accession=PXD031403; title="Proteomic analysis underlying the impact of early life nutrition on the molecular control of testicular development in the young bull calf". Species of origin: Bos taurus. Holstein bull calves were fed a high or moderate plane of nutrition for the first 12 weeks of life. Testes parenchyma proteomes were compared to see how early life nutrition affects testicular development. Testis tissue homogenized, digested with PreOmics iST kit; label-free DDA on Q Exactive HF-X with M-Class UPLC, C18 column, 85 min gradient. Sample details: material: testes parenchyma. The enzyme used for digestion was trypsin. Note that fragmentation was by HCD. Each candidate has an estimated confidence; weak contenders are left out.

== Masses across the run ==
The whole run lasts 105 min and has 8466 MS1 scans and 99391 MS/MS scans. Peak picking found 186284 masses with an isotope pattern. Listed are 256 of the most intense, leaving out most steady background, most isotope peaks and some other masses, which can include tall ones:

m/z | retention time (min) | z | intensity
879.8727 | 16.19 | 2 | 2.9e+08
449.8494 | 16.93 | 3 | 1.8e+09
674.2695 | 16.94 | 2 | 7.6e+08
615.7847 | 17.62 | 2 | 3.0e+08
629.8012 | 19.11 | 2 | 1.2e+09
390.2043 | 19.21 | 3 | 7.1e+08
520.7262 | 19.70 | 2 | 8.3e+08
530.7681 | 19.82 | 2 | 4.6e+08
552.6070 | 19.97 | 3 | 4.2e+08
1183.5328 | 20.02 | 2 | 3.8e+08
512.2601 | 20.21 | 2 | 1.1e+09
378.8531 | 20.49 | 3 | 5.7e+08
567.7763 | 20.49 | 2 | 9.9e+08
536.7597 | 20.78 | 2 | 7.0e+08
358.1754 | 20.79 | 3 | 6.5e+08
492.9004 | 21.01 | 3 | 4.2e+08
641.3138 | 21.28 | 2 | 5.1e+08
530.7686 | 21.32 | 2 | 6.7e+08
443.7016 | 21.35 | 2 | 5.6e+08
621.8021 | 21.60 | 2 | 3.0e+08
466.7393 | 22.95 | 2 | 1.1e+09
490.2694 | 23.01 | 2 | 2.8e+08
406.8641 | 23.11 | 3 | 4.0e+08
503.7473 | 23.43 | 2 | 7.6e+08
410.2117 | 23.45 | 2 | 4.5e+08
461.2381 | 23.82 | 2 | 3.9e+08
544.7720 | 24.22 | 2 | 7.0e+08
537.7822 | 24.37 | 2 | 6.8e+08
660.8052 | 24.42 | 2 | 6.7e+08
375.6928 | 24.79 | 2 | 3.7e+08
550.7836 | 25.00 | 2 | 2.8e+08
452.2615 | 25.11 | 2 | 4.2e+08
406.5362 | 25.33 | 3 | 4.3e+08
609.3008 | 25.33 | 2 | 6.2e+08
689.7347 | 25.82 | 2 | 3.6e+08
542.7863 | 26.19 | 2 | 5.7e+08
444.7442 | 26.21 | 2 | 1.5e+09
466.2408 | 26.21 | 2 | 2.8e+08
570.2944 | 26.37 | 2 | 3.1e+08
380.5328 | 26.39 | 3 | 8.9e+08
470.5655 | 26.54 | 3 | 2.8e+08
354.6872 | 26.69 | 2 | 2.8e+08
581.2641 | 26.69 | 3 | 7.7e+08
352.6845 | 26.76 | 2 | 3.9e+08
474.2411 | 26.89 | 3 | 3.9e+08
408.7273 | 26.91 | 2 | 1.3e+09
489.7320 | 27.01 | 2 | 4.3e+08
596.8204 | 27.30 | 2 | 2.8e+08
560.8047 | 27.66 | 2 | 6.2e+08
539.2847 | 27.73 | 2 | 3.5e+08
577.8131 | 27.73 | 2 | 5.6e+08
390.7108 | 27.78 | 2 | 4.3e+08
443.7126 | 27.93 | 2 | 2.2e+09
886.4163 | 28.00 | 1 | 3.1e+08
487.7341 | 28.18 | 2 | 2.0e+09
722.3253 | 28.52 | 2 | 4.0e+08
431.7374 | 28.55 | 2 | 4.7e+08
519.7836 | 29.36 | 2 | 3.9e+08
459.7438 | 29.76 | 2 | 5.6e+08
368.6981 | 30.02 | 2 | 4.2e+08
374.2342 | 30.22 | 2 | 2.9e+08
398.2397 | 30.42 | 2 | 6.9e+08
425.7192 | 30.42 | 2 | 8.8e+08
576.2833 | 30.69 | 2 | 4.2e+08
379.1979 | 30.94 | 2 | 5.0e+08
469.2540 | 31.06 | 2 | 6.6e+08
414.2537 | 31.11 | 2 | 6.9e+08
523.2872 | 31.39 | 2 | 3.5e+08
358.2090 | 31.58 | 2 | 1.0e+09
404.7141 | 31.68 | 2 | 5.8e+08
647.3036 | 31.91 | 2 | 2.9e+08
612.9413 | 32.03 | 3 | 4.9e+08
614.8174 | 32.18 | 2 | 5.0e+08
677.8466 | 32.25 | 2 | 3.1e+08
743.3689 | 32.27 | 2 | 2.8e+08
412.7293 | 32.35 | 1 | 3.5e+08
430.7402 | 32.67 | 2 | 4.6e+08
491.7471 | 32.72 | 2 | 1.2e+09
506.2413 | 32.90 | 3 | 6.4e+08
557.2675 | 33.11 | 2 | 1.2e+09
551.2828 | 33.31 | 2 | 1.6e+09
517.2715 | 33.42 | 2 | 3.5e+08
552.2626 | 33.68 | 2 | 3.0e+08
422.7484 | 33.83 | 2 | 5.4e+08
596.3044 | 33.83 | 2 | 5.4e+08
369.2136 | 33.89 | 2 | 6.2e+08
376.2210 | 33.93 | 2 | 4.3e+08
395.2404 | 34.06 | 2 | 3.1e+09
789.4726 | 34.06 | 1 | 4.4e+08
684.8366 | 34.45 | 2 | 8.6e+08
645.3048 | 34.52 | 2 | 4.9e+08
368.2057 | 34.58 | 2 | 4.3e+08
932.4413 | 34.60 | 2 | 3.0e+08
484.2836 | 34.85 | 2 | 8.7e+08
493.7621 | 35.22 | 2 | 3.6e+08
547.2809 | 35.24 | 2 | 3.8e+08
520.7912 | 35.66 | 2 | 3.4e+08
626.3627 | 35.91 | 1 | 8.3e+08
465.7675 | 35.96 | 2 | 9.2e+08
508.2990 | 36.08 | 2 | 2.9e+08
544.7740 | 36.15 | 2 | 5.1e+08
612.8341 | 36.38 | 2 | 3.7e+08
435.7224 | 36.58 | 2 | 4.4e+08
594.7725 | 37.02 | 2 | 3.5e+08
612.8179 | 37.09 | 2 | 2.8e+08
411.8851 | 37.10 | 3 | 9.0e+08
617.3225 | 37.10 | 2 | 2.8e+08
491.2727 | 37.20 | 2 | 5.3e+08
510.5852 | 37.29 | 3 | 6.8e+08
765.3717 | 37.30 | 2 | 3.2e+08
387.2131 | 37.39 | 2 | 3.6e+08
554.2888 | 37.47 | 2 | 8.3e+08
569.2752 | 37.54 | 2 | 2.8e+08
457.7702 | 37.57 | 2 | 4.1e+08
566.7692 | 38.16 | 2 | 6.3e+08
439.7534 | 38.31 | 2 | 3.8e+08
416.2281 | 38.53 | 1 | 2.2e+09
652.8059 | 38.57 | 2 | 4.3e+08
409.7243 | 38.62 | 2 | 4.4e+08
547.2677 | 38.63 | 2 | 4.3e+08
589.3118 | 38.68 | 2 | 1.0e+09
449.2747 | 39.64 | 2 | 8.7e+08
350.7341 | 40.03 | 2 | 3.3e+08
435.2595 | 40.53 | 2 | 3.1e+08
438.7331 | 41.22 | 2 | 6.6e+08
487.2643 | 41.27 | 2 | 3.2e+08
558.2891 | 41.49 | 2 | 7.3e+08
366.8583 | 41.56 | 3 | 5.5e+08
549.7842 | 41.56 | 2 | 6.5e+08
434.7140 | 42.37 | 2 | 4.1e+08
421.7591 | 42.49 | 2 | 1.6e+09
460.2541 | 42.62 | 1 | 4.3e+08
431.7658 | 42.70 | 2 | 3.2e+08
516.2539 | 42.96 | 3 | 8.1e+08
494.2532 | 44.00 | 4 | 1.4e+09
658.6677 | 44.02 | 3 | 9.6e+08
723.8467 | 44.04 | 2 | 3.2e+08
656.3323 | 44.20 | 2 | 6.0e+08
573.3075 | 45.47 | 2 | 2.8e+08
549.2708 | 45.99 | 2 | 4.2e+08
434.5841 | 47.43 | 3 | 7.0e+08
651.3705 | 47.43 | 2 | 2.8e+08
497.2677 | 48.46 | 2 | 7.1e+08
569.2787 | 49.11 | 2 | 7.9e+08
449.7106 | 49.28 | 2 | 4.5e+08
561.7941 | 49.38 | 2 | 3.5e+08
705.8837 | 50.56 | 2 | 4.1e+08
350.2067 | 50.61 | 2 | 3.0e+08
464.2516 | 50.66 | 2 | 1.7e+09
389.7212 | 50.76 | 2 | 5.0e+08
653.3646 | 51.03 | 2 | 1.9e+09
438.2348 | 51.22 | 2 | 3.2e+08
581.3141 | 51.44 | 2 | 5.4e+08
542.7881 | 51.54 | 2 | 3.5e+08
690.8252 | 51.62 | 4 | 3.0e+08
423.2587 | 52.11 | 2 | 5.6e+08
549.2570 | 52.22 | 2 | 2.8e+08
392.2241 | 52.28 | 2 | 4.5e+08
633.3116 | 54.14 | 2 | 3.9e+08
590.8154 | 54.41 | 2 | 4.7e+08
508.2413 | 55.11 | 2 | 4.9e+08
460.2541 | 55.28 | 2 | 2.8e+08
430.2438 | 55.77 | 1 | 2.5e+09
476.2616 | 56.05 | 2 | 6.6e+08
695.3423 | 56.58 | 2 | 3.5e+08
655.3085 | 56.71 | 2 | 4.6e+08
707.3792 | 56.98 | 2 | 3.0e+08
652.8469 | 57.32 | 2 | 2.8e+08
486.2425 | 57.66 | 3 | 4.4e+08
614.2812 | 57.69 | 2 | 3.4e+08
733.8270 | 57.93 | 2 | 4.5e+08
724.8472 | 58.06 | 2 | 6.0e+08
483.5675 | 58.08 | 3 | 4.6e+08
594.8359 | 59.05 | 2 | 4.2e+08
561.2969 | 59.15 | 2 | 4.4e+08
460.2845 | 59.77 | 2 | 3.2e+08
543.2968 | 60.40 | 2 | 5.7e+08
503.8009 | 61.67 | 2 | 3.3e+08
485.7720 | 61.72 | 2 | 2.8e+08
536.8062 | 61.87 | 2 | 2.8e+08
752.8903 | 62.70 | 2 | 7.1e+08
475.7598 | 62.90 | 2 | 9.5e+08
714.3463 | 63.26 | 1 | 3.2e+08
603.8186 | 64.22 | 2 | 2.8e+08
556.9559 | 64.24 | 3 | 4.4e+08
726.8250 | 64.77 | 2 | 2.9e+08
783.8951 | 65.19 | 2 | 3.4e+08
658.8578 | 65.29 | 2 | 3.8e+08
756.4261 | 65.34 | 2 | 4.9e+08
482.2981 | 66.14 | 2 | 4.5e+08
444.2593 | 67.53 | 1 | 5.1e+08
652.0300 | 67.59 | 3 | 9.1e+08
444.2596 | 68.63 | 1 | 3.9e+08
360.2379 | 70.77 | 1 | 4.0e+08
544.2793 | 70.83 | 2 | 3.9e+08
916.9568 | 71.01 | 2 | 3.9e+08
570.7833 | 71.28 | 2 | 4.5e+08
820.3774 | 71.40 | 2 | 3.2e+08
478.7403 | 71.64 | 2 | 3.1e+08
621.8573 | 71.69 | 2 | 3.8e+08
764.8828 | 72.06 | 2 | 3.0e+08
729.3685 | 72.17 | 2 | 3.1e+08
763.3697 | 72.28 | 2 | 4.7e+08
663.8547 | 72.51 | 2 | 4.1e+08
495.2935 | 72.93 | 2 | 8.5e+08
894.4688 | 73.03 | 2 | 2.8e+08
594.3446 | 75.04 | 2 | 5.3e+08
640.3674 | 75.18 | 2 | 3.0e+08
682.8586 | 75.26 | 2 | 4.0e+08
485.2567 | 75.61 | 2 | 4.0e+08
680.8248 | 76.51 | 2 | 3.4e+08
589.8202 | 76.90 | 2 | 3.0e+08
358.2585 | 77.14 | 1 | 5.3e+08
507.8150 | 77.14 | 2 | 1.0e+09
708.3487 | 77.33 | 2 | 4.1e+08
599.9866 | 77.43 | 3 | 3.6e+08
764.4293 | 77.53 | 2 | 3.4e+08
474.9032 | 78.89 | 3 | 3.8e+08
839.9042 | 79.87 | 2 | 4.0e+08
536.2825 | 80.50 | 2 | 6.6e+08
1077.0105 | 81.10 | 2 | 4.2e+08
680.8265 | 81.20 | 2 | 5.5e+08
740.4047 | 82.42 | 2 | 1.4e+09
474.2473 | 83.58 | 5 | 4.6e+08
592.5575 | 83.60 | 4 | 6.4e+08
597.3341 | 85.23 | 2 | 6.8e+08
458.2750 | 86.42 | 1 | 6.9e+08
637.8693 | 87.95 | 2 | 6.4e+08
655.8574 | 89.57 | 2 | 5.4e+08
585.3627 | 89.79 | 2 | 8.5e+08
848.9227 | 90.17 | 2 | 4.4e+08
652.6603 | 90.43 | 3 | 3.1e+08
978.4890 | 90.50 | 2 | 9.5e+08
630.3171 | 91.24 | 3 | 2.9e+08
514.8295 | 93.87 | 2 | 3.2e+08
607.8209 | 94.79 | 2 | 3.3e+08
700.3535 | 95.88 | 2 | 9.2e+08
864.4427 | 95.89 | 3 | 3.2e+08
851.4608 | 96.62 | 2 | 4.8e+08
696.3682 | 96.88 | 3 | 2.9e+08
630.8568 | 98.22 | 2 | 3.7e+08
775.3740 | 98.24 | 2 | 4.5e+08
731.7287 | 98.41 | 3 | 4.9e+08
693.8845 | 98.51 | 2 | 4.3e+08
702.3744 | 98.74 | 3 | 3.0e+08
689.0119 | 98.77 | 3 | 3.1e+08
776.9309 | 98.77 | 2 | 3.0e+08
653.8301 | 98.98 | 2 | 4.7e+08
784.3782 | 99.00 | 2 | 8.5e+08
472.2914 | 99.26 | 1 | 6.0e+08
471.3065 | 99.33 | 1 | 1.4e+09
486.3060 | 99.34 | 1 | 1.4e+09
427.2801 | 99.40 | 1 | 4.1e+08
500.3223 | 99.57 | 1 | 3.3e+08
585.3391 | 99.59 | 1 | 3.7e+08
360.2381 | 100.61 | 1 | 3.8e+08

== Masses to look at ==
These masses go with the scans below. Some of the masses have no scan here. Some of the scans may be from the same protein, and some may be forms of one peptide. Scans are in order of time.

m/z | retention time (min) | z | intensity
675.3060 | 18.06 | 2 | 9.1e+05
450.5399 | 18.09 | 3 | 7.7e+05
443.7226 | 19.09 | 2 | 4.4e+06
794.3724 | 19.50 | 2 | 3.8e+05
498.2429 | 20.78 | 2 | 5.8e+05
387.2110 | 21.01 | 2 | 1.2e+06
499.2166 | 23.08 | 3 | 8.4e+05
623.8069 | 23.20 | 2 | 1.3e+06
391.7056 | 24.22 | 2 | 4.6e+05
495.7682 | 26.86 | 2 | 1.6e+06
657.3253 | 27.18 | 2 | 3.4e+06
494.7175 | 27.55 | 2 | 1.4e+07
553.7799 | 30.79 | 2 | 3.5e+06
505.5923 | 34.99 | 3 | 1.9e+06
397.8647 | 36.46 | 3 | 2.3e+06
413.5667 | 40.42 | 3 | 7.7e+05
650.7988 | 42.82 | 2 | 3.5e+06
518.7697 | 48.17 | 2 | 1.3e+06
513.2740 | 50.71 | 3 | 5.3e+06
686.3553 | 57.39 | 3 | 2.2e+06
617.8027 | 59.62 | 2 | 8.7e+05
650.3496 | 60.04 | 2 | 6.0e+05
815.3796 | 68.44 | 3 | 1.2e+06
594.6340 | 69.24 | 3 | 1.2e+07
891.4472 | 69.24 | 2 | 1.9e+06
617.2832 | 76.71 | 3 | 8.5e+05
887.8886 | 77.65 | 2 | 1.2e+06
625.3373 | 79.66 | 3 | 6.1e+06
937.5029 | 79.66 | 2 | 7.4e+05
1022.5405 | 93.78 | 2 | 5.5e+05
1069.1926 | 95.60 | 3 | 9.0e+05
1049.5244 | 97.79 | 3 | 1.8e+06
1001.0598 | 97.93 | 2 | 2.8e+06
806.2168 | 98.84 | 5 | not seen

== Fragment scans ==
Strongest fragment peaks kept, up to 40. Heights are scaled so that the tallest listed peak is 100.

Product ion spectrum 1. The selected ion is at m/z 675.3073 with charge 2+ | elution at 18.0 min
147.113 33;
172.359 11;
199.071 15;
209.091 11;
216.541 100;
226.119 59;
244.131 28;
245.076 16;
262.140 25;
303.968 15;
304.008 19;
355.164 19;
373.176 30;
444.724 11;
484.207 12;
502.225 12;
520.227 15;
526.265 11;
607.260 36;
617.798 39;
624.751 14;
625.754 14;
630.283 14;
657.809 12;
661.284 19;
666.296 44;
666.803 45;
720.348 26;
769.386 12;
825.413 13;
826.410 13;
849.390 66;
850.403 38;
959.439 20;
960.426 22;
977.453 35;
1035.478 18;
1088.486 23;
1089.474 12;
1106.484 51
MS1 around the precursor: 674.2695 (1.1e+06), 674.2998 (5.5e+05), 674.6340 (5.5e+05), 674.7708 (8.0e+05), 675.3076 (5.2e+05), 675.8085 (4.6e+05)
Proposed peptides:
- DKEQELSEEDK	secure
Peak assignments: 147.113 (y1) | 226.119 (b2-H2O) | 244.131 (b2) | 245.076 (internal ED) | 262.140 (y2) | 355.164 (b3-H2O) | 373.176 (b3) | 484.207 (b4-NH3) | 502.225 (y4-H2O) | 520.227 (y4) | 607.260 (y5) | 617.798 (y10 2+) | 630.283 (b5) | 666.296 (precursor-H2O 2+) | 666.803 (precursor-NH3 2+) | 720.348 (y6) | 849.390 (y7) | 959.439 (b8) | 960.426 (y8-NH3) | 977.453 (y8) | 1088.486 (b9) | 1089.474 (y9-NH3) | 1106.484 (y9)

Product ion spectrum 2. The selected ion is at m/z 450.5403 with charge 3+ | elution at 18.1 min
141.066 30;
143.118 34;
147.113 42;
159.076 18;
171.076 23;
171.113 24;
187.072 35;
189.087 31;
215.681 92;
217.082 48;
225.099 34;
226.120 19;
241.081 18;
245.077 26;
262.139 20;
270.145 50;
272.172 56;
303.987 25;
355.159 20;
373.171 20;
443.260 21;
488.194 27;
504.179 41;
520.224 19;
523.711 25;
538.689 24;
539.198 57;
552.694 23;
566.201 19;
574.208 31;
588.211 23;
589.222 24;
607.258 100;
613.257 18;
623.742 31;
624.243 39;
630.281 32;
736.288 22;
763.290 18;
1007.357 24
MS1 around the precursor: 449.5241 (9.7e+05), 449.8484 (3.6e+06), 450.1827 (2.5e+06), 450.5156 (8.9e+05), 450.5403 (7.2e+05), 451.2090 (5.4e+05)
Same neutral mass as scan 1, in a different charge state and at about the same time. The peaks in common include that scan's b3, b5, y1, y2, y4 and y5.
Proposed peptides:
- DKEQELSEEDK	secure
Peak assignments: 147.113 (y1) | 226.120 (b2-H2O) | 262.139 (y2) | 355.159 (b3-H2O) | 373.171 (b3) | 520.224 (y4) | 607.258 (y5) | 613.257 (b5-NH3) | 630.281 (b5)

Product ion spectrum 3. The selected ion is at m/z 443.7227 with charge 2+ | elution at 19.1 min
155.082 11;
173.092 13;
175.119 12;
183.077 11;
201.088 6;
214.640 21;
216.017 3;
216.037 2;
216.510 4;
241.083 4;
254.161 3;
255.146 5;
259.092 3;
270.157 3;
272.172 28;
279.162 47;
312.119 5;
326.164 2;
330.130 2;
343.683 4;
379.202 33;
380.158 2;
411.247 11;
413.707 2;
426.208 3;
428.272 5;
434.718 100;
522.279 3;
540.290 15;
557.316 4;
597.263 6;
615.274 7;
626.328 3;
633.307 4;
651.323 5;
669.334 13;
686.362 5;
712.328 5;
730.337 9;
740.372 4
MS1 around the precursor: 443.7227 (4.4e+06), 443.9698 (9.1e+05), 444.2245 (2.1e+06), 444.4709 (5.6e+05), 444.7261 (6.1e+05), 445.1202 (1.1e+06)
Proposed peptides:
- EEAERPR	secure
Peak assignments: 173.092 (internal EA-CO) | 175.119 (y1) | 183.077 (internal EA-H2O) | 201.088 (internal EA) | 241.083 (b2-H2O) | 254.161 (y2-H2O) | 255.146 (y2-NH3) | 259.092 (b2) | 270.157 (y4-H2O 2+) | 272.172 (y2) | 279.162 (y4 2+) | 312.119 (b3-H2O) | 330.130 (b3) | 379.202 (y6 2+) | 411.247 (y3-NH3) | 428.272 (y3) | 434.718 (precursor-H2O 2+) | 540.290 (y4-NH3) | 557.316 (y4) | 597.263 (b5-H2O) | 615.274 (b5) | 712.328 (b6) | 740.372 (y6-NH3)

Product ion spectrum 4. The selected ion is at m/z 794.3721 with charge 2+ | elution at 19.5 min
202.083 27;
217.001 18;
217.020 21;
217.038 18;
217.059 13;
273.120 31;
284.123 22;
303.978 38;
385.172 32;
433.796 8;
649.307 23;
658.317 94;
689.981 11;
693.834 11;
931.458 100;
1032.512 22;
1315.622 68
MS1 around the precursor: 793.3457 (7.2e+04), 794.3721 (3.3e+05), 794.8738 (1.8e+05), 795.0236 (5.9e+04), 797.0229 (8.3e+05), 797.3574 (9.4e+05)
Proposed peptides:
- NSAPGETPATTANSGGR	probable
Peak assignments: 202.083 (b2) | 273.120 (b3) | 284.123 (internal PGE) | 385.172 (internal PGET) | 649.307 (y14-H2O 2+) | 658.317 (y14 2+) | 693.834 (y15 2+) | 931.458 (y10) | 1032.512 (y11) | 1315.622 (y14)

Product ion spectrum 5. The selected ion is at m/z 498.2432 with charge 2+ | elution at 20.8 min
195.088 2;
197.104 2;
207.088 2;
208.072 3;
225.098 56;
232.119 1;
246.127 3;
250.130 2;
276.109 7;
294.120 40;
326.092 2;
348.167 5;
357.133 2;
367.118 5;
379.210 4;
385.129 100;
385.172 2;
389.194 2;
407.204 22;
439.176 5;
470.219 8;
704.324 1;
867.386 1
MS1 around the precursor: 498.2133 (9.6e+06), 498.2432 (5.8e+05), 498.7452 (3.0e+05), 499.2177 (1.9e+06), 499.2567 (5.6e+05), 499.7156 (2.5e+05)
Proposed peptides:
- KYDEDLGR	probable
Peak assignments: 704.324 (y6) | 867.386 (y7)

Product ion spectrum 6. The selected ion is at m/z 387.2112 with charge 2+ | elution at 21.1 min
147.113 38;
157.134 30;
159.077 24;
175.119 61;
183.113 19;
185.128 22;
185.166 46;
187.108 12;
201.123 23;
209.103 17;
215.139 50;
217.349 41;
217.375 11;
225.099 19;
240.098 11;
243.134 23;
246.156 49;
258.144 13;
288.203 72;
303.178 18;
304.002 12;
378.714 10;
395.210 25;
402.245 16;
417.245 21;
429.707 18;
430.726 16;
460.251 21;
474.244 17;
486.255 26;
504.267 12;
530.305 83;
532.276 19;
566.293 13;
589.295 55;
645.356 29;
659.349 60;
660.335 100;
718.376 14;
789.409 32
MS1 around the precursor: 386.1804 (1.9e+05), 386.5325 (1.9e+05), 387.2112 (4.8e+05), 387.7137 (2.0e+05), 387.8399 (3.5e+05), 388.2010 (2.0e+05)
Proposed peptides:
- IAEVDAR	probable
Peak assignments: 157.134 (a2) | 175.119 (y1) | 185.128 (b2) | 246.156 (y2) | 460.251 (y4) | 589.295 (y5) | 660.335 (y6)

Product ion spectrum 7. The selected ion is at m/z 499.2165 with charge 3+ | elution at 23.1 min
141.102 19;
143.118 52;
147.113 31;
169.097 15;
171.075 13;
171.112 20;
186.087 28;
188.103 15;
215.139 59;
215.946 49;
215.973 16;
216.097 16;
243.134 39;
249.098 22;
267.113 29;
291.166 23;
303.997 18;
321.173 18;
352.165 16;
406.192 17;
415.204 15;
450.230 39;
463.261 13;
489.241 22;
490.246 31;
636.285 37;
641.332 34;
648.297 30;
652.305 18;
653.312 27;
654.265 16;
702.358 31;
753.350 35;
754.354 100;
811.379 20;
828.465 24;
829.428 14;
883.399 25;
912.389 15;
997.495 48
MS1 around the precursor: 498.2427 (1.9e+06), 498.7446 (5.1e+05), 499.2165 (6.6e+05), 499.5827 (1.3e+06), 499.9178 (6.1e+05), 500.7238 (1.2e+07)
Proposed peptides:
- AVEHM(+15.99)FETEDGSK	secure
Peak assignments: 143.118 (a2) | 147.113 (y1) | 171.112 (b2) | 291.166 (y3) | 406.192 (y4) | 636.285 (y6) | 654.265 (y11-H2O 2+) | 912.389 (y8)

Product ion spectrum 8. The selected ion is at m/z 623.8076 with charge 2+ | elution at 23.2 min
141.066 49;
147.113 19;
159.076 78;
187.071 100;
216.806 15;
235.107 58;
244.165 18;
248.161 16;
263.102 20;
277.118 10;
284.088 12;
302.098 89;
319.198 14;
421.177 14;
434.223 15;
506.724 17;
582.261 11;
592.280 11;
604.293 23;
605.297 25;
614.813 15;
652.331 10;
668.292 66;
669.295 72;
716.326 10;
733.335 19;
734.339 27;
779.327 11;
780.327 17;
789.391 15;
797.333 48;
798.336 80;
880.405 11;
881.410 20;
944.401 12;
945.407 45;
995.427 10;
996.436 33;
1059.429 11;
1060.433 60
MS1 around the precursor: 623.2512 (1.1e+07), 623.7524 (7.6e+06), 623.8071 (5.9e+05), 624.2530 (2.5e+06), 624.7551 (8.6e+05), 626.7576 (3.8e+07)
Proposed peptides:
- ENTLHSYGTPK	probable
Peak assignments: 147.113 (y1) | 244.165 (y2) | 614.813 (precursor-H2O 2+) | 652.331 (y6) | 789.391 (y7)
Probable co-eluting peptide: GEDFESM(+15.99)DATK, charge 2, m/z 623.25; its peaks: 187.071 (b2) | 248.161 (y2) | 302.098 (b3) | 319.198 (y3) | 434.223 (y4) | 668.292 (y6) | 797.333 (y7) | 944.401 (y8) | 1059.429 (y9)

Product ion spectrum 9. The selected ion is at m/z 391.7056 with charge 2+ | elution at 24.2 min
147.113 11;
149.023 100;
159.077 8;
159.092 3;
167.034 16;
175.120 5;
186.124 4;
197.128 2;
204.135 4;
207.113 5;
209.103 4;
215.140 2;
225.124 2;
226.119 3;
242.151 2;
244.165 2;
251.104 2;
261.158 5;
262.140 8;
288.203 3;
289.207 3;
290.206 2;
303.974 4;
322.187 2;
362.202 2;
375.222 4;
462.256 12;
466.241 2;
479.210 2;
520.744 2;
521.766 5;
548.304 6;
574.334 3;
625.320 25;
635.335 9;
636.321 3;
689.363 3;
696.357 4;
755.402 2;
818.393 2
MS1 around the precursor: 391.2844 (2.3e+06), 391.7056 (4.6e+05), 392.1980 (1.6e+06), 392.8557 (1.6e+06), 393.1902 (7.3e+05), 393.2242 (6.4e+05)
Proposed peptides:
- FSKDTGK	probable
Peak assignments: 147.113 (y1) | 186.124 (y2-H2O) | 204.135 (y2) | 207.113 (a2) | 548.304 (y5) | 635.335 (y6)
Probable co-eluting peptide: SAYSLDK, charge 2, m/z 392.20; its peaks: 159.077 (b2) | 262.140 (y2) | 375.222 (y3) | 462.256 (y4) | 625.320 (y5) | 696.357 (y6)

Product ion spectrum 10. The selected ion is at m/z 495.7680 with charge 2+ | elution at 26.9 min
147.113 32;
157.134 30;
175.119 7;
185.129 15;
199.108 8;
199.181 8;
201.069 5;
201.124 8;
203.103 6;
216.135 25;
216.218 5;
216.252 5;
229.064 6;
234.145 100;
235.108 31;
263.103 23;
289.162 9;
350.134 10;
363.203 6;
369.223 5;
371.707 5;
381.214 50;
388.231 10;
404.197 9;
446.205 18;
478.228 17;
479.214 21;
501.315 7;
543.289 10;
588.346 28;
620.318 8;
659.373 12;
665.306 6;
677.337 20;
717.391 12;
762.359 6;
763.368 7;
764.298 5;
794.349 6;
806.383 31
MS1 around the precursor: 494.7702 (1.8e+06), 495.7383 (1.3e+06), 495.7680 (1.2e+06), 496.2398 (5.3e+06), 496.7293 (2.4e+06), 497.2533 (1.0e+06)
Proposed peptides:
- LAM(+15.99)AALQEK	secure
Peak assignments: 147.113 (y1) | 157.134 (a2) | 185.129 (b2) | 588.346 (y5) | 659.373 (y6)

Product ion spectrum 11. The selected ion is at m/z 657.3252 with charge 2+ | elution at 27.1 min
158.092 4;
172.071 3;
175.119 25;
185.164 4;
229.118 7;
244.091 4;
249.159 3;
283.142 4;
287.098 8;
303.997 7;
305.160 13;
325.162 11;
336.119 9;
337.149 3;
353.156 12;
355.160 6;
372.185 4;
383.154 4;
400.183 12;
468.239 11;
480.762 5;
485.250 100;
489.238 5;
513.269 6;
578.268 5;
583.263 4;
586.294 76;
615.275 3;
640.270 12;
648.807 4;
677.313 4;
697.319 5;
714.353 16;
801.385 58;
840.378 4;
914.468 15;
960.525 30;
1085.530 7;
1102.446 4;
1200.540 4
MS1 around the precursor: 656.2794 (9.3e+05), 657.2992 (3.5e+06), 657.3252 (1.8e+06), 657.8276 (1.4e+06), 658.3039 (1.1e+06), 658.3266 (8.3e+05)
Proposed peptides:
- LDGNLSQPGQER	secure
Peak assignments: 158.092 (y1-NH3) | 172.071 (internal GN) | 175.119 (y1) | 229.118 (b2) | 283.142 (internal QPG) | 287.098 (internal DGN) | 372.185 (a4) | 383.154 (b4-NH3) | 400.183 (b4) | 489.238 (y4) | 513.269 (b5) | 586.294 (y5) | 648.807 (precursor-NH3 2+) | 697.319 (y6-NH3) | 714.353 (y6) | 801.385 (y7) | 914.468 (y8) | 1085.530 (y10)

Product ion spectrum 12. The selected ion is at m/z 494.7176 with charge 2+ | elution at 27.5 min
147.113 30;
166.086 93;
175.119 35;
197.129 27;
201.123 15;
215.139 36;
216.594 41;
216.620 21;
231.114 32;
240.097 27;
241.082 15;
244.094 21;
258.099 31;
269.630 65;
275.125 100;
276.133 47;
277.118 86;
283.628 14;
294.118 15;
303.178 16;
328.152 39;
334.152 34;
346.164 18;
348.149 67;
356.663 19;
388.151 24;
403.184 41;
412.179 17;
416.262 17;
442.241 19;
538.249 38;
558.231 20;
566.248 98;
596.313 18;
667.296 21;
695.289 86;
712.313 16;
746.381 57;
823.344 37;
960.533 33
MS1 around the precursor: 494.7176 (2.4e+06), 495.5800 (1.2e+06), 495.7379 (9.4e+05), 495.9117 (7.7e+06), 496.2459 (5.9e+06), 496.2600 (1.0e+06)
Proposed peptides:
- HHAGYEQF	secure
Peak assignments: 166.086 (y1) | 275.125 (b2) | 276.133 (y2-H2O) | 277.118 (y2-NH3) | 283.628 (b5 2+) | 328.152 (b3-H2O) | 346.164 (b3) | 348.149 (b6 2+) | 403.184 (b4) | 412.179 (b7 2+) | 538.249 (a5) | 566.248 (b5) | 667.296 (a6) | 695.289 (b6) | 823.344 (b7)

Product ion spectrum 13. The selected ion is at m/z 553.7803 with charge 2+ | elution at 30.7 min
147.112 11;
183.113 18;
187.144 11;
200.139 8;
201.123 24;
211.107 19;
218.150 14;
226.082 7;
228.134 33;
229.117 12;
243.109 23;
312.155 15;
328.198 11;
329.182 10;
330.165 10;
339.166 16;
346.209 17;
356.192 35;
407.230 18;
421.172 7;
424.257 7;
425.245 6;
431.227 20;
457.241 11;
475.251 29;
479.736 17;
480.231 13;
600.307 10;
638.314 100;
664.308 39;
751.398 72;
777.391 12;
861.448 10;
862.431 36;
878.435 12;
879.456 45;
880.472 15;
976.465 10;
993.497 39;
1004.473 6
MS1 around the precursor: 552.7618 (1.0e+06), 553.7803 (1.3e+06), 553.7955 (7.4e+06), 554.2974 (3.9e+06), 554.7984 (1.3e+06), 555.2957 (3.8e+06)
Proposed peptides:
- DLTIGQM(+15.99)QGK	probable
Peak assignments: 147.112 (y1) | 201.123 (a2) | 211.107 (b2-H2O) | 229.117 (b2) | 312.155 (b3-H2O) | 330.165 (b3) | 425.245 (b4-H2O) | 600.307 (y6-CH4SO) | 664.308 (y6) | 777.391 (y7) | 878.435 (y8)
Probable co-eluting peptide: INQLYEQAK, charge 2, m/z 553.80; its peaks: 218.150 (y2) | 228.134 (b2) | 346.209 (y3) | 356.192 (b3) | 475.251 (y4) | 638.314 (y5) | 751.398 (y6) | 879.456 (y7) | 993.497 (y8)

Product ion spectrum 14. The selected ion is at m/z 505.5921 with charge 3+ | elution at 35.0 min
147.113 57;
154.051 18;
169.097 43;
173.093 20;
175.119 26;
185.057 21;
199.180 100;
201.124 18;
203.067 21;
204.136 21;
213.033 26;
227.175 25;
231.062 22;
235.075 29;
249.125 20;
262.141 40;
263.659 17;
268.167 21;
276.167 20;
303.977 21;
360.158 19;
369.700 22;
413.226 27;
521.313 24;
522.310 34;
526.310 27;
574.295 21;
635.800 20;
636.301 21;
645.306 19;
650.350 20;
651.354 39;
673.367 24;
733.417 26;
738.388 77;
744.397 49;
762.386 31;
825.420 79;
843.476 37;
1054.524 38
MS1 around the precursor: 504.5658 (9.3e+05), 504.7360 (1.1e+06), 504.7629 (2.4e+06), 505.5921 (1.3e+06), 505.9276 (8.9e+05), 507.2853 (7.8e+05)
Proposed peptides:
- LLSM(+15.99)TQSPDLHTR	secure
Peak assignments: 175.119 (y1) | 199.180 (a2) | 201.124 (internal LS) | 227.175 (b2) | 235.075 (internal SM(+15.99)) | 263.659 (y4 2+) | 276.167 (y2) | 369.700 (y6 2+) | 413.226 (y3) | 526.310 (y4) | 635.800 (y11-H2O 2+) | 636.301 (y11-H2O 2+ iso1) | 738.388 (y6) | 825.420 (y7) | 1054.524 (y9)

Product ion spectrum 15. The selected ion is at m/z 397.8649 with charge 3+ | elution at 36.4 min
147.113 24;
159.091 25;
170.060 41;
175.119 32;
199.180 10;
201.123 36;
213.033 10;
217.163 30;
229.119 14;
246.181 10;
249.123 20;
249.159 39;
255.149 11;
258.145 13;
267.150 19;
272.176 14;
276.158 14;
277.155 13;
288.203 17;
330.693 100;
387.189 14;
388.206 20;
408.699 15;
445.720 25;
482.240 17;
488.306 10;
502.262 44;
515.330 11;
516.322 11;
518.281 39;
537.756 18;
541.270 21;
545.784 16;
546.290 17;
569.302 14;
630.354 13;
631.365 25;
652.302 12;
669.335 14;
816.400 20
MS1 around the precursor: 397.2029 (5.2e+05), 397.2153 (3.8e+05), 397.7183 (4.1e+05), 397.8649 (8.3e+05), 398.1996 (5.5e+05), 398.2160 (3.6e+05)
Proposed peptides:
- VEFFQHQEK	secure
Peak assignments: 147.113 (y1) | 201.123 (a2) | 229.119 (b2) | 258.145 (y2-H2O) | 276.158 (y2) | 387.189 (y3-NH3) | 408.699 (y6 2+) | 482.240 (y7 2+) | 537.756 (y8-H2O 2+) | 541.270 (y4) | 652.302 (y5-NH3) | 669.335 (y5) | 816.400 (y6)

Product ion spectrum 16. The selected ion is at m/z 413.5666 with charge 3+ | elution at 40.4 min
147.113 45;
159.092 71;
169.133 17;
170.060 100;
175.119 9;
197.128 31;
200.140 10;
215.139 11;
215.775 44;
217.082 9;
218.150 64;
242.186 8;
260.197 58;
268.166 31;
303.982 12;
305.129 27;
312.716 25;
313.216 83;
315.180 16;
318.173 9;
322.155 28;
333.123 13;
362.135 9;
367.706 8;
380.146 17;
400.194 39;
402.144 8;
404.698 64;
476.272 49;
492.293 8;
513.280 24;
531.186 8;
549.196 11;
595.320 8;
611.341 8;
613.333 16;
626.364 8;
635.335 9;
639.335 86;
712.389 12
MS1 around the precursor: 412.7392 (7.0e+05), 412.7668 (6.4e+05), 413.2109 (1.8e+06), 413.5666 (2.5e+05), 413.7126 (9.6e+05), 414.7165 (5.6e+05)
Proposed peptides:
- RNELLESLHK	probable
Peak assignments: 147.113 (y1) | 400.194 (b3) | 513.280 (b4) | 595.320 (y5-H2O) | 613.333 (y5) | 626.364 (b5)

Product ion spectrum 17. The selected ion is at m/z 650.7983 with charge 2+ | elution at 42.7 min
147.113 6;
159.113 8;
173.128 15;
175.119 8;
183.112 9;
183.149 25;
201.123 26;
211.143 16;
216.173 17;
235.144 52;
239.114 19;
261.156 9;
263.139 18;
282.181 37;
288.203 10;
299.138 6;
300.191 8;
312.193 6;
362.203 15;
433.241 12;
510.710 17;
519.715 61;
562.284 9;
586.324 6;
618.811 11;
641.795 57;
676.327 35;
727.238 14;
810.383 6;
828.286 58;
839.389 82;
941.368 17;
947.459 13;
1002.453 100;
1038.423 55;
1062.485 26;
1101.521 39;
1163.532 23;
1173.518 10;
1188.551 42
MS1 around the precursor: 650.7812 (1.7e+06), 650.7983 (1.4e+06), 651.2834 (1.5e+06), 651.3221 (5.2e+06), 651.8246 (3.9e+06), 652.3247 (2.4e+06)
Proposed peptides:
- HTDSWEQELR	secure
Peak assignments: 175.119 (y1) | 239.114 (b2) | 288.203 (y2) | 641.795 (precursor-H2O 2+) | 947.459 (y7) | 1062.485 (y8) | 1163.532 (y9)
Probable co-eluting peptide: ISVYYNEATGGK, charge 2, m/z 651.32; its peaks: 147.113 (y1) | 201.123 (b2) | 261.156 (y3) | 300.191 (b3) | 362.203 (y4) | 433.241 (y5) | 562.284 (y6) | 676.327 (y7) | 839.389 (y8) | 1002.453 (y9) | 1101.521 (y10) | 1188.551 (y11)

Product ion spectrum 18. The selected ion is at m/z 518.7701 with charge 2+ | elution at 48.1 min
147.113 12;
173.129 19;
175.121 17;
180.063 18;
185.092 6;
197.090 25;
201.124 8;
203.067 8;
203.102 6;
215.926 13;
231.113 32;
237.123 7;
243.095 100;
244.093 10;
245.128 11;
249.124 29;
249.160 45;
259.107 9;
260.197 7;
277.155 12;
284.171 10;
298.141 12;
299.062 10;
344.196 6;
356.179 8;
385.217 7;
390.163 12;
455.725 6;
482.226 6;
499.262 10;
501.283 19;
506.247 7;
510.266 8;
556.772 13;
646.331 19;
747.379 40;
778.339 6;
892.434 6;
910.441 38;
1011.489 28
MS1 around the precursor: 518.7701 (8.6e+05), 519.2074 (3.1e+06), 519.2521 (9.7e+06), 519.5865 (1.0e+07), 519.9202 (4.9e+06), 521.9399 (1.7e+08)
Proposed peptides:
- ENELQYLK	probable
Peak assignments: 147.113 (y1) | 244.093 (b2) | 260.197 (y2) | 510.266 (precursor-NH3 2+)

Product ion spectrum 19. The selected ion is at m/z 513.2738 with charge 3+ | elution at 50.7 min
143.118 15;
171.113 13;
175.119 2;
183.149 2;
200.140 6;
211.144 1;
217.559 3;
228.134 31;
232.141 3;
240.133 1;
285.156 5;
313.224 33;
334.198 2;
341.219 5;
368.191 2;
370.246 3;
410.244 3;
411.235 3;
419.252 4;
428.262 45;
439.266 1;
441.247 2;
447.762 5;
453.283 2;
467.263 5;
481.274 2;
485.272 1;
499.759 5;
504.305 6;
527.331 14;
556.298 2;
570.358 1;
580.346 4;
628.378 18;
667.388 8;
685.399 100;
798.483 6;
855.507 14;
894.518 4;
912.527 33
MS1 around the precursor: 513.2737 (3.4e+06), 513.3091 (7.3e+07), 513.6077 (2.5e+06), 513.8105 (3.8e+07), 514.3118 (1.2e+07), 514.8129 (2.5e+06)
Proposed peptides: no confident match

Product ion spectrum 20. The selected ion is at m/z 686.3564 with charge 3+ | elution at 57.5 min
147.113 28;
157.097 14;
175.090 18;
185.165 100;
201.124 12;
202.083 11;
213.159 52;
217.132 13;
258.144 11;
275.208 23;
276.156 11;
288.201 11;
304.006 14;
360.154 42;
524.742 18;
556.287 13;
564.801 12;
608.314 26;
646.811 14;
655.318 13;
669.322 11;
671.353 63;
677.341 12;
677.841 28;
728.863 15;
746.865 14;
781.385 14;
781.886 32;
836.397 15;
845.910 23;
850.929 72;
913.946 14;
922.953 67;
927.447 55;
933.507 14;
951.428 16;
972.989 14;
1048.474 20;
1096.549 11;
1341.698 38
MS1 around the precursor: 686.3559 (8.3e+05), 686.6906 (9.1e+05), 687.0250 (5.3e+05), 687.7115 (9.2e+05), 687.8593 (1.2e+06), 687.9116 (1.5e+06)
Proposed peptides:
- IVGSPFDPTTEQGPQIDKK	probable
Peak assignments: 147.113 (y1) | 157.097 (internal VG) | 185.165 (a2) | 213.159 (b2) | 275.208 (y2) | 360.154 (internal PFD) | 671.353 (y12 2+) | 728.863 (y13 2+) | 850.929 (y15 2+) | 913.946 (y17-H2O 2+) | 922.953 (y17 2+) | 1341.698 (y12)

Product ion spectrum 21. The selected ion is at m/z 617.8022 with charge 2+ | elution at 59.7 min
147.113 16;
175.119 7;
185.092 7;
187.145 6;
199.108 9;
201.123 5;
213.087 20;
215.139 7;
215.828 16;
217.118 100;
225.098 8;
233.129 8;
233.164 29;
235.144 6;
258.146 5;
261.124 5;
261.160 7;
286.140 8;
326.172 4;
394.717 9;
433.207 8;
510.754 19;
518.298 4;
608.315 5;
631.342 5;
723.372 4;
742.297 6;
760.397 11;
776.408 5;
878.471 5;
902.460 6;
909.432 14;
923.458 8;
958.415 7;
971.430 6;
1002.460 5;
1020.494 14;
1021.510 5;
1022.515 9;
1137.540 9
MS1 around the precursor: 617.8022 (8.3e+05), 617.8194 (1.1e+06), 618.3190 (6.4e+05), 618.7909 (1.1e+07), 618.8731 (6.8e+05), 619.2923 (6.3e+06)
Proposed peptides:
- PDLGEINSFDK	secure
Peak assignments: 147.113 (y1) | 185.092 (a2) | 213.087 (b2) | 326.172 (b3) | 723.372 (y6) | 909.432 (y8) | 1022.515 (y9) | 1137.540 (y10)

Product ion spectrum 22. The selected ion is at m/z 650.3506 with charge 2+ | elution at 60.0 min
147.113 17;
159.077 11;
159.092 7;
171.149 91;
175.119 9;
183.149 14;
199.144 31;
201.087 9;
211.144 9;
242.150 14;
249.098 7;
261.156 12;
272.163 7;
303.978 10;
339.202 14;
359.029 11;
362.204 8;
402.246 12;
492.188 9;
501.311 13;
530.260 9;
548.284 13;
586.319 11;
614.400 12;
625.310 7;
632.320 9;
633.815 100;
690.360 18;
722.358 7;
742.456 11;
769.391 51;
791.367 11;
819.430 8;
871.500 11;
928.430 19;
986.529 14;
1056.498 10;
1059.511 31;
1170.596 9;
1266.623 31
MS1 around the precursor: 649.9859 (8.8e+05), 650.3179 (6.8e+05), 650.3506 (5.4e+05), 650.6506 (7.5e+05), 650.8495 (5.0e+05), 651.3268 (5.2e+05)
Proposed peptides:
- EALDEQLVQVR	probable
Peak assignments: 175.119 (y1) | 201.087 (b2) | 402.246 (y3) | 501.311 (y4) | 614.400 (y5) | 742.456 (y6) | 871.500 (y7) | 986.529 (y8)

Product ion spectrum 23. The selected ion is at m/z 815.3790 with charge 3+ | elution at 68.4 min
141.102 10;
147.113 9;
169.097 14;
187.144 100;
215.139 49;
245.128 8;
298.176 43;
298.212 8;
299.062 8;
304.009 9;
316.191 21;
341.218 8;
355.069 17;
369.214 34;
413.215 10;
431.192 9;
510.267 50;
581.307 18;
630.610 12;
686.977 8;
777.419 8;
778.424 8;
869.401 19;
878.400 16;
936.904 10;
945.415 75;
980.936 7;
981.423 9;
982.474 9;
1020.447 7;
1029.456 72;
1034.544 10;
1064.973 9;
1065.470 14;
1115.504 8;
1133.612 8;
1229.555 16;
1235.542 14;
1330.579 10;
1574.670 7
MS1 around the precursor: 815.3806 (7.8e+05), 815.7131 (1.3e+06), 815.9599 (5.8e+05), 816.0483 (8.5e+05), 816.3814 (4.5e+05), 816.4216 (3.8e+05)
Proposed peptides:
- TLTAPAPFADETSC(+57.02)LC(+57.02)QAPHEK	secure
Peak assignments: 141.102 (internal AP-CO) | 147.113 (y1) | 169.097 (internal AP) | 187.144 (a2) | 215.139 (b2) | 245.128 (internal PF) | 298.176 (b3-H2O) | 316.191 (b3) | 369.214 (b4-H2O) | 413.215 (y3) | 431.192 (internal PFAD) | 510.267 (y4) | 581.307 (y5) | 869.401 (y7) | 936.904 (y16-NH3 2+) | 945.415 (y16 2+) | 980.936 (y17 2+) | 982.474 (y8) | 1020.447 (y18-H2O 2+) | 1029.456 (y18 2+) | 1064.973 (y19 2+) | 1065.470 (y19 2+ iso1) | 1115.504 (y20 2+) | 1229.555 (y10) | 1330.579 (y11) | 1574.670 (y13)

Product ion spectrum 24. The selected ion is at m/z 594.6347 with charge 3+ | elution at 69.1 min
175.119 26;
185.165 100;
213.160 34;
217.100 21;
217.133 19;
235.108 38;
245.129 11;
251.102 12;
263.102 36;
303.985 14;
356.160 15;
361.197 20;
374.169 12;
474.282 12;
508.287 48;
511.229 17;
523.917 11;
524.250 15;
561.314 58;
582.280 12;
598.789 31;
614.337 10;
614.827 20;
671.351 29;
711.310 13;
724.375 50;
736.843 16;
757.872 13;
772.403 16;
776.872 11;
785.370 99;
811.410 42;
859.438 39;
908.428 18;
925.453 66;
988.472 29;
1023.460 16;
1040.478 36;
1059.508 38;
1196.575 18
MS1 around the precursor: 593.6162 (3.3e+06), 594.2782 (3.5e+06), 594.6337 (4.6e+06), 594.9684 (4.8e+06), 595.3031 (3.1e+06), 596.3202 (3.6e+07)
Proposed peptides:
- LVPFEHAESTYGLYR	secure
Peak assignments: 175.119 (y1) | 185.165 (a2) | 213.160 (b2) | 217.133 (internal PF-CO) | 245.129 (internal PF) | 356.160 (internal PFE-H2O) | 374.169 (internal PFE) | 508.287 (y4) | 511.229 (internal PFEH) | 523.917 (y13 3+) | 524.250 (y13 3+ iso1) | 598.789 (y10 2+) | 671.351 (y5) | 711.310 (internal PFEHAE) | 736.843 (y12 2+) | 772.403 (y6) | 785.370 (y13 2+) | 859.438 (y7) | 988.472 (y8) | 1059.508 (y9) | 1196.575 (y10)
Probable co-eluting peptide: FDNSYSLWR, charge 2, m/z 594.28; its peaks: 263.102 (b2) | 361.197 (y2) | 474.282 (y3) | 561.314 (y4) | 724.375 (y5) | 811.410 (y6) | 925.453 (y7) | 1040.478 (y8)

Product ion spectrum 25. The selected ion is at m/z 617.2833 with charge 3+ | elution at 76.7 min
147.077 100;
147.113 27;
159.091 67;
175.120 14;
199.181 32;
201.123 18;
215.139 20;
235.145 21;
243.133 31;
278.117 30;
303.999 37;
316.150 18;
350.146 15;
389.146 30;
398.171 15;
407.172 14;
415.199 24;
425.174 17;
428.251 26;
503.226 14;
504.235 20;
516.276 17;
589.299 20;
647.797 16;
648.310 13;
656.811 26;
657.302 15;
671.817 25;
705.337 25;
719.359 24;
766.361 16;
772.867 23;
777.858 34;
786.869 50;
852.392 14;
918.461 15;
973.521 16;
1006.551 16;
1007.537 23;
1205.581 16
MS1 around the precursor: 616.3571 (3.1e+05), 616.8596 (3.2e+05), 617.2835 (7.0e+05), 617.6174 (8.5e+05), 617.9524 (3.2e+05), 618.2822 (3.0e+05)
Proposed peptides:
- ETHGPLGDWRYPYMQ	probable
Peak assignments: 147.077 (y1) | 159.091 (Imm-W) | 278.117 (y2) | 350.146 (b3-H2O) | 407.172 (b4-H2O) | 425.174 (b4) | 647.797 (b11-H2O 2+) | 656.811 (b11 2+) | 705.337 (b12 2+) | 777.858 (b13-H2O 2+) | 786.869 (b13 2+) | 852.392 (b14 2+)

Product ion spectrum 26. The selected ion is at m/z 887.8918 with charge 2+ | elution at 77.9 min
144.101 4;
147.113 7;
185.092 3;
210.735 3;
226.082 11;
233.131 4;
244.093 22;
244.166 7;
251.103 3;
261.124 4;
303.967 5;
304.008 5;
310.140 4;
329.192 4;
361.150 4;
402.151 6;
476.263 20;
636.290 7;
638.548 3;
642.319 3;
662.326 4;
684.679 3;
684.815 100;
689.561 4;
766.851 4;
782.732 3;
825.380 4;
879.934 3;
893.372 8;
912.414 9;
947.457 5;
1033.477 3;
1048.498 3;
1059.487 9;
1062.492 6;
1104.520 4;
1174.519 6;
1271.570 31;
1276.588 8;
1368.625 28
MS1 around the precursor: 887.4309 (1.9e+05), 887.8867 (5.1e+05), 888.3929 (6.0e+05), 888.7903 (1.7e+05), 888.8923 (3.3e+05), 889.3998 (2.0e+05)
Proposed peptides:
- ENYPPDFSYADFGPR	secure
Peak assignments: 226.082 (b2-H2O) | 233.131 (internal YP-CO) | 244.093 (b2) | 251.103 (internal SY) | 261.124 (internal YP) | 310.140 (internal PPD) | 329.192 (y3) | 476.263 (y4) | 636.290 (y11 2+) | 662.326 (y6) | 684.815 (y12 2+) | 825.380 (y7) | 912.414 (y8) | 1059.487 (y9) | 1174.519 (y10) | 1271.570 (y11) | 1368.625 (y12)

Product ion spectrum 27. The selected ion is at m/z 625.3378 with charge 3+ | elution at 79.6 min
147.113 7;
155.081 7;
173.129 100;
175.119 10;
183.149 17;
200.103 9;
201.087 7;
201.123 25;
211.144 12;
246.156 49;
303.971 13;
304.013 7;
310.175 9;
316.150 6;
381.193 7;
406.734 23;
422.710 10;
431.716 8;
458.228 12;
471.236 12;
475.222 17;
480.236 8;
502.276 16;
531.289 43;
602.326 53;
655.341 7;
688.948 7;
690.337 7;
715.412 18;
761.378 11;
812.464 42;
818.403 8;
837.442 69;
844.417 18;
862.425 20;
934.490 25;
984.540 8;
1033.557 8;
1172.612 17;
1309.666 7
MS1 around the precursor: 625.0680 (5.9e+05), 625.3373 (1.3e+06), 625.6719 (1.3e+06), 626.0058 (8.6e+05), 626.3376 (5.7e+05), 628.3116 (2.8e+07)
Proposed peptides:
- SLPGPIHGMATPLAGIDAR	secure
Peak assignments: 155.081 (internal PG) | 173.129 (a2) | 175.119 (y1) | 183.149 (internal LP-CO) | 201.123 (b2) | 211.144 (internal LP) | 246.156 (y2) | 406.734 (y8 2+) | 502.276 (internal PGPIH) | 531.289 (y5) | 602.326 (y6) | 655.341 (y13 2+) | 715.412 (y7) | 812.464 (y8) | 837.442 (y17 2+) | 984.540 (y10) | 1172.612 (y12) | 1309.666 (y13)

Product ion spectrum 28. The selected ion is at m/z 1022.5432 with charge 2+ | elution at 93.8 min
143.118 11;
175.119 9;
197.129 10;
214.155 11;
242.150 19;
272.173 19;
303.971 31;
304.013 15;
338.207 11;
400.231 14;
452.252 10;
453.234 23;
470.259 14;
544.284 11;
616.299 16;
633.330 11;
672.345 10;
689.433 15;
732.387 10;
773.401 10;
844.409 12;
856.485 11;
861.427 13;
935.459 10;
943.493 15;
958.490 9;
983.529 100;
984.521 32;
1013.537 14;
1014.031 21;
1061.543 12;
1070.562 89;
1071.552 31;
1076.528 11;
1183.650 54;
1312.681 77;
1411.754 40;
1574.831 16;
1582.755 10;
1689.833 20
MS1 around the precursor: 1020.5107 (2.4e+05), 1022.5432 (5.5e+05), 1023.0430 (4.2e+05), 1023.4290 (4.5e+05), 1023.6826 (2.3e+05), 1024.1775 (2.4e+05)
Proposed peptides:
- QLLDYVELSPLTQGSPQR	secure
Peak assignments: 175.119 (y1) | 214.155 (a2) | 242.150 (b2) | 338.207 (b3-NH3) | 400.231 (y3) | 452.252 (b4-H2O) | 453.234 (b4-NH3) | 470.259 (b4) | 544.284 (y5) | 616.299 (b5-NH3) | 633.330 (b5) | 672.345 (y6) | 732.387 (b6) | 773.401 (y7) | 844.409 (b7-NH3) | 861.427 (b7) | 983.529 (y9) | 1013.537 (precursor-H2O 2+) | 1014.031 (precursor-NH3 2+) | 1061.543 (b9) | 1070.562 (y10) | 1183.650 (y11) | 1312.681 (y12) | 1411.754 (y13) | 1574.831 (y14) | 1689.833 (y15)

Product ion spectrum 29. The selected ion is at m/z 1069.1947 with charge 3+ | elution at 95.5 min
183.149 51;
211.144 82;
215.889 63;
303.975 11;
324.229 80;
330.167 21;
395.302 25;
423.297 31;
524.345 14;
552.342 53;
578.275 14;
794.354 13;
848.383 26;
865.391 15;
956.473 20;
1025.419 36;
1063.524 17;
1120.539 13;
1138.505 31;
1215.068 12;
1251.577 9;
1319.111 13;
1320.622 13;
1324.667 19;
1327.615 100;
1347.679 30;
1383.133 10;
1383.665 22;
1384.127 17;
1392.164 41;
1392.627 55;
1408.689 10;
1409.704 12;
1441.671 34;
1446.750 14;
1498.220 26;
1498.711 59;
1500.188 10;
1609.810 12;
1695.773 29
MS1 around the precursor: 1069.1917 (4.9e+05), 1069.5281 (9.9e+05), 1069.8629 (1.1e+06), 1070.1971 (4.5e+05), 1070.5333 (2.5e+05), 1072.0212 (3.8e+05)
Proposed peptides:
- PLLVEPEGIEREETFNTLLC(+57.02)ASETGGSEK	probable
Peak assignments: 183.149 (a2) | 211.144 (b2) | 324.229 (b3) | 395.302 (a4) | 423.297 (b4) | 524.345 (a5) | 552.342 (b5) | 578.275 (y6) | 794.354 (y8) | 865.391 (y9) | 1025.419 (y10) | 1063.524 (precursor-NH3 3+) | 1138.505 (y11) | 1319.111 (y24-NH3 2+) | 1327.615 (y24 2+) | 1383.133 (y25-H2O 2+) | 1441.671 (y26 2+) | 1498.220 (y27 2+) | 1498.711 (y27 2+ iso1)

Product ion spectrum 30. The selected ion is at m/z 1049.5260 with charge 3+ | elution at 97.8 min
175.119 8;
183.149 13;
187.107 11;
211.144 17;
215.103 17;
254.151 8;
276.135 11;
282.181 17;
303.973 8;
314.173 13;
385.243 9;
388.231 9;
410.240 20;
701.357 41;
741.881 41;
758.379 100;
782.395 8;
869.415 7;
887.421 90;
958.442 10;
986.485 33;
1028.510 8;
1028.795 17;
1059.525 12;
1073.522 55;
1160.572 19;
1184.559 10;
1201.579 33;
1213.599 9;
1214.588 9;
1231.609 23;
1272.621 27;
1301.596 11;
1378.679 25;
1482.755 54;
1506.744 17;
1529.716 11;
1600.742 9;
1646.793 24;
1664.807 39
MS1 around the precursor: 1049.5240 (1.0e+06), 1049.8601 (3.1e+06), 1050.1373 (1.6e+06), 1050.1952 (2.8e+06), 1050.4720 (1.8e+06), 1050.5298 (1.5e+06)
Proposed peptides:
- DVVFNYLHATAFQGTPLAQSVEGPSENVR	secure
Peak assignments: 175.119 (y1) | 183.149 (internal PL-CO) | 187.107 (a2) | 211.144 (internal PL) | 215.103 (b2) | 276.135 (internal FQ) | 282.181 (internal PLA) | 314.173 (b3) | 388.231 (y3) | 410.240 (internal PLAQ) | 701.357 (y6) | 741.881 (y14 2+) | 758.379 (y7) | 869.415 (y8-H2O) | 887.421 (y8) | 986.485 (y9) | 1028.510 (b19-H2O 2+) | 1059.525 (b9) | 1073.522 (y10) | 1160.572 (b10) | 1184.559 (y11-NH3) | 1201.579 (y11) | 1213.599 (b11-H2O) | 1214.588 (b11-NH3) | 1231.609 (b11) | 1272.621 (y12) | 1378.679 (b12) | 1482.755 (y14) | 1506.744 (b13) | 1646.793 (b15-H2O) | 1664.807 (b15)
Probable co-eluting peptide: ATVLLADINDFSTVNDVYK, charge 2, m/z 1049.54; its peaks: 385.243 (b4) | 1301.596 (y11) | 1529.716 (y13) | 1600.742 (y14)

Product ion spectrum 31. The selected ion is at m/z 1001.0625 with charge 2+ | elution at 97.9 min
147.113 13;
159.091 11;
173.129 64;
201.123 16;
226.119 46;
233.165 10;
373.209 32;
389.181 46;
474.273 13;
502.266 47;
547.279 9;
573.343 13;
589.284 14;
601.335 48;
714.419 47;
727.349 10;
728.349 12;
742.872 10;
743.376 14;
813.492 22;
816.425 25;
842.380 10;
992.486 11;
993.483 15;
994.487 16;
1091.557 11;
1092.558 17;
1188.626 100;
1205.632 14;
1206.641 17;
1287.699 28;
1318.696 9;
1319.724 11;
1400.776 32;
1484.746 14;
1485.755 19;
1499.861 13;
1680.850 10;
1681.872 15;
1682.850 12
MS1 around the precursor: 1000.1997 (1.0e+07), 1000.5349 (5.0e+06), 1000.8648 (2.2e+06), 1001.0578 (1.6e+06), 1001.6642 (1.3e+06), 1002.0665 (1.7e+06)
Proposed peptides:
- PQYLVLVPSQLYAGVPEK	probable
Peak assignments: 147.113 (y1) | 226.119 (b2) | 373.209 (y3) | 389.181 (b3) | 474.273 (a4) | 502.266 (b4) | 573.343 (a5) | 601.335 (b5) | 714.419 (b6) | 813.492 (b7) | 1188.626 (y11) | 1287.699 (y12) | 1400.776 (y13) | 1499.861 (y14)

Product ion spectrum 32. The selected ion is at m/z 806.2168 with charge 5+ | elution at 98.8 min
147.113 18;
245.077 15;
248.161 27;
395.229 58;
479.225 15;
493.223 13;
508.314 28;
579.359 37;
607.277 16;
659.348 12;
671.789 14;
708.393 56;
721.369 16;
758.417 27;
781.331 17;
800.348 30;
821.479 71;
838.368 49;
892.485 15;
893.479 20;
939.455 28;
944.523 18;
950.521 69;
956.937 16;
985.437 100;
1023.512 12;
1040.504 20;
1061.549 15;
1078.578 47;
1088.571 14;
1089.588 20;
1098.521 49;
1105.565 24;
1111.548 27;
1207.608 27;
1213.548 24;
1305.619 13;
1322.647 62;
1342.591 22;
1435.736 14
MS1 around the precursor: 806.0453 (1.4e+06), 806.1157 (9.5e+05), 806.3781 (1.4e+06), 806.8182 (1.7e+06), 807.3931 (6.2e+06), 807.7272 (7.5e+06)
Proposed peptides:
- DLTHSVLSPPRNLVVSSSDINSDGVLDEQELEALFTK selected as M+2	probable
Peak assignments: 147.113 (y1) | 245.077 (internal DE) | 248.161 (y2) | 395.229 (y3) | 508.314 (y4) | 659.348 (b12 2+) | 708.393 (y6) | 821.479 (y7) | 893.479 (b17-NH3 2+) | 950.521 (y8) | 1061.549 (y9-NH3) | 1078.578 (y9) | 1305.619 (y11-NH3) | 1322.647 (y11) | 1435.736 (y12)

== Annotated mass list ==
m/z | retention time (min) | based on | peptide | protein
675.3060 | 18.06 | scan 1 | DKEQELSEEDK | PSMD2
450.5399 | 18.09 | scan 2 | DKEQELSEEDK | PSMD2
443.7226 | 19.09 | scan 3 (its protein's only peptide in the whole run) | EEAERPR | DOCK3 (rests on one peptide)
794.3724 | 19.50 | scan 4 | NSAPGETPATTANSGGR | SPATS2
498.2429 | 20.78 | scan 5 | KYDEDLGR | SPATS2
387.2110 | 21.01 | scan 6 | IAEVDAR | UQCRC1
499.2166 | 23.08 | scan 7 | AVEHM(+15.99)FETEDGSK | SPIN1
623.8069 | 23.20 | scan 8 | ENTLHSYGTPK | TRIOBP
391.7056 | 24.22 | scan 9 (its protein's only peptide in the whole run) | FSKDTGK | EML6 (rests on one peptide)
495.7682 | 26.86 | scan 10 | LAM(+15.99)AALQEK | TRIOBP
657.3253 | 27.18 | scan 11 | LDGNLSQPGQER | TBCD
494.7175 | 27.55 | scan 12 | HHAGYEQF | LAMP2
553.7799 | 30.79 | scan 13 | DLTIGQM(+15.99)QGK | PPME1
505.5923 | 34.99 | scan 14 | LLSM(+15.99)TQSPDLHTR | TBCD
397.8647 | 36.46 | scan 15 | VEFFQHQEK | RBM26
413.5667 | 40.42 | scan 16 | RNELLESLHK | Pregnancy zone protein (F1MJK3)
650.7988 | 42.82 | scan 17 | HTDSWEQELR | PELP1
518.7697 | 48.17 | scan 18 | ENELQYLK | TRIOBP
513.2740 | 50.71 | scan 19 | no label | -
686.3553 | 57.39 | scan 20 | IVGSPFDPTTEQGPQIDKK | ALDH1A2
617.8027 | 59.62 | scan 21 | PDLGEINSFDK | TMSB10
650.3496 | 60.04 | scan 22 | EALDEQLVQVR | JAKMIP1
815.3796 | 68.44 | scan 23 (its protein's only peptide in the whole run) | TLTAPAPFADETSC(+57.02)LC(+57.02)QAPHEK | PCYT1B (rests on one peptide)
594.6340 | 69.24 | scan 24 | LVPFEHAESTYGLYR | PGLS
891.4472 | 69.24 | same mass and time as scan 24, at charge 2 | LVPFEHAESTYGLYR | PGLS
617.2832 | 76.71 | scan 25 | ETHGPLGDWRYPYMQ | ALDH4A1
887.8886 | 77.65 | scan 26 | ENYPPDFSYADFGPR | FUCA1
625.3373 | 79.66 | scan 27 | SLPGPIHGMATPLAGIDAR | Pregnancy zone protein (F1MJK3)
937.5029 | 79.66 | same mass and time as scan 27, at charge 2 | SLPGPIHGMATPLAGIDAR | Pregnancy zone protein (F1MJK3)
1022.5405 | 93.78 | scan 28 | QLLDYVELSPLTQGSPQR | TRIOBP
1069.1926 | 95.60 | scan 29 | PLLVEPEGIEREETFNTLLC(+57.02)ASETGGSEK | Pregnancy zone protein (F1MJK3)
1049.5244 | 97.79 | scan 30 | DVVFNYLHATAFQGTPLAQSVEGPSENVR | UQCRC1
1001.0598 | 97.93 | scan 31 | PQYLVLVPSQLYAGVPEK | Pregnancy zone protein (F1MJK3)
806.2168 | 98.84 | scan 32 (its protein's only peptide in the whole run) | DLTHSVLSPPRNLVVSSSDINSDGVLDEQELEALFTK selected as M+2 | NUCB1 (rests on one peptide)

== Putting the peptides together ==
- Scans 4 and 5: 2 peptides of Spermatogenesis associated serine rich 2 (SPATS2, F1MK70). These scans cover residues 344-351 and 420-436 of its 546 residues.
- Scans 6 and 30: 2 peptides of Cytochrome b-c1 complex subunit 1, mitochondrial (UQCRC1, P31800). These scans cover residues 181-209 and 433-439 of its 480 residues.
- Scans 8, 10, 18 and 28: 4 peptides of TRIO and F-actin binding protein (TRIOBP, F6RV75). These scans cover residues 187-197, 225-242, 574-581 and 632-640 of its 649 residues.
- Scans 11 and 14: 2 peptides of Tubulin-specific chaperone D (TBCD, Q28205). These scans cover residues 178-189 and 613-625 of its 1199 residues.
- Scans 16, 27, 29 and 31: 4 peptides of Pregnancy zone protein (LOC506828, F1MJK3). These scans cover residues 28-45, 708-726, 917-945 and 1177-1186 of its 1491 residues.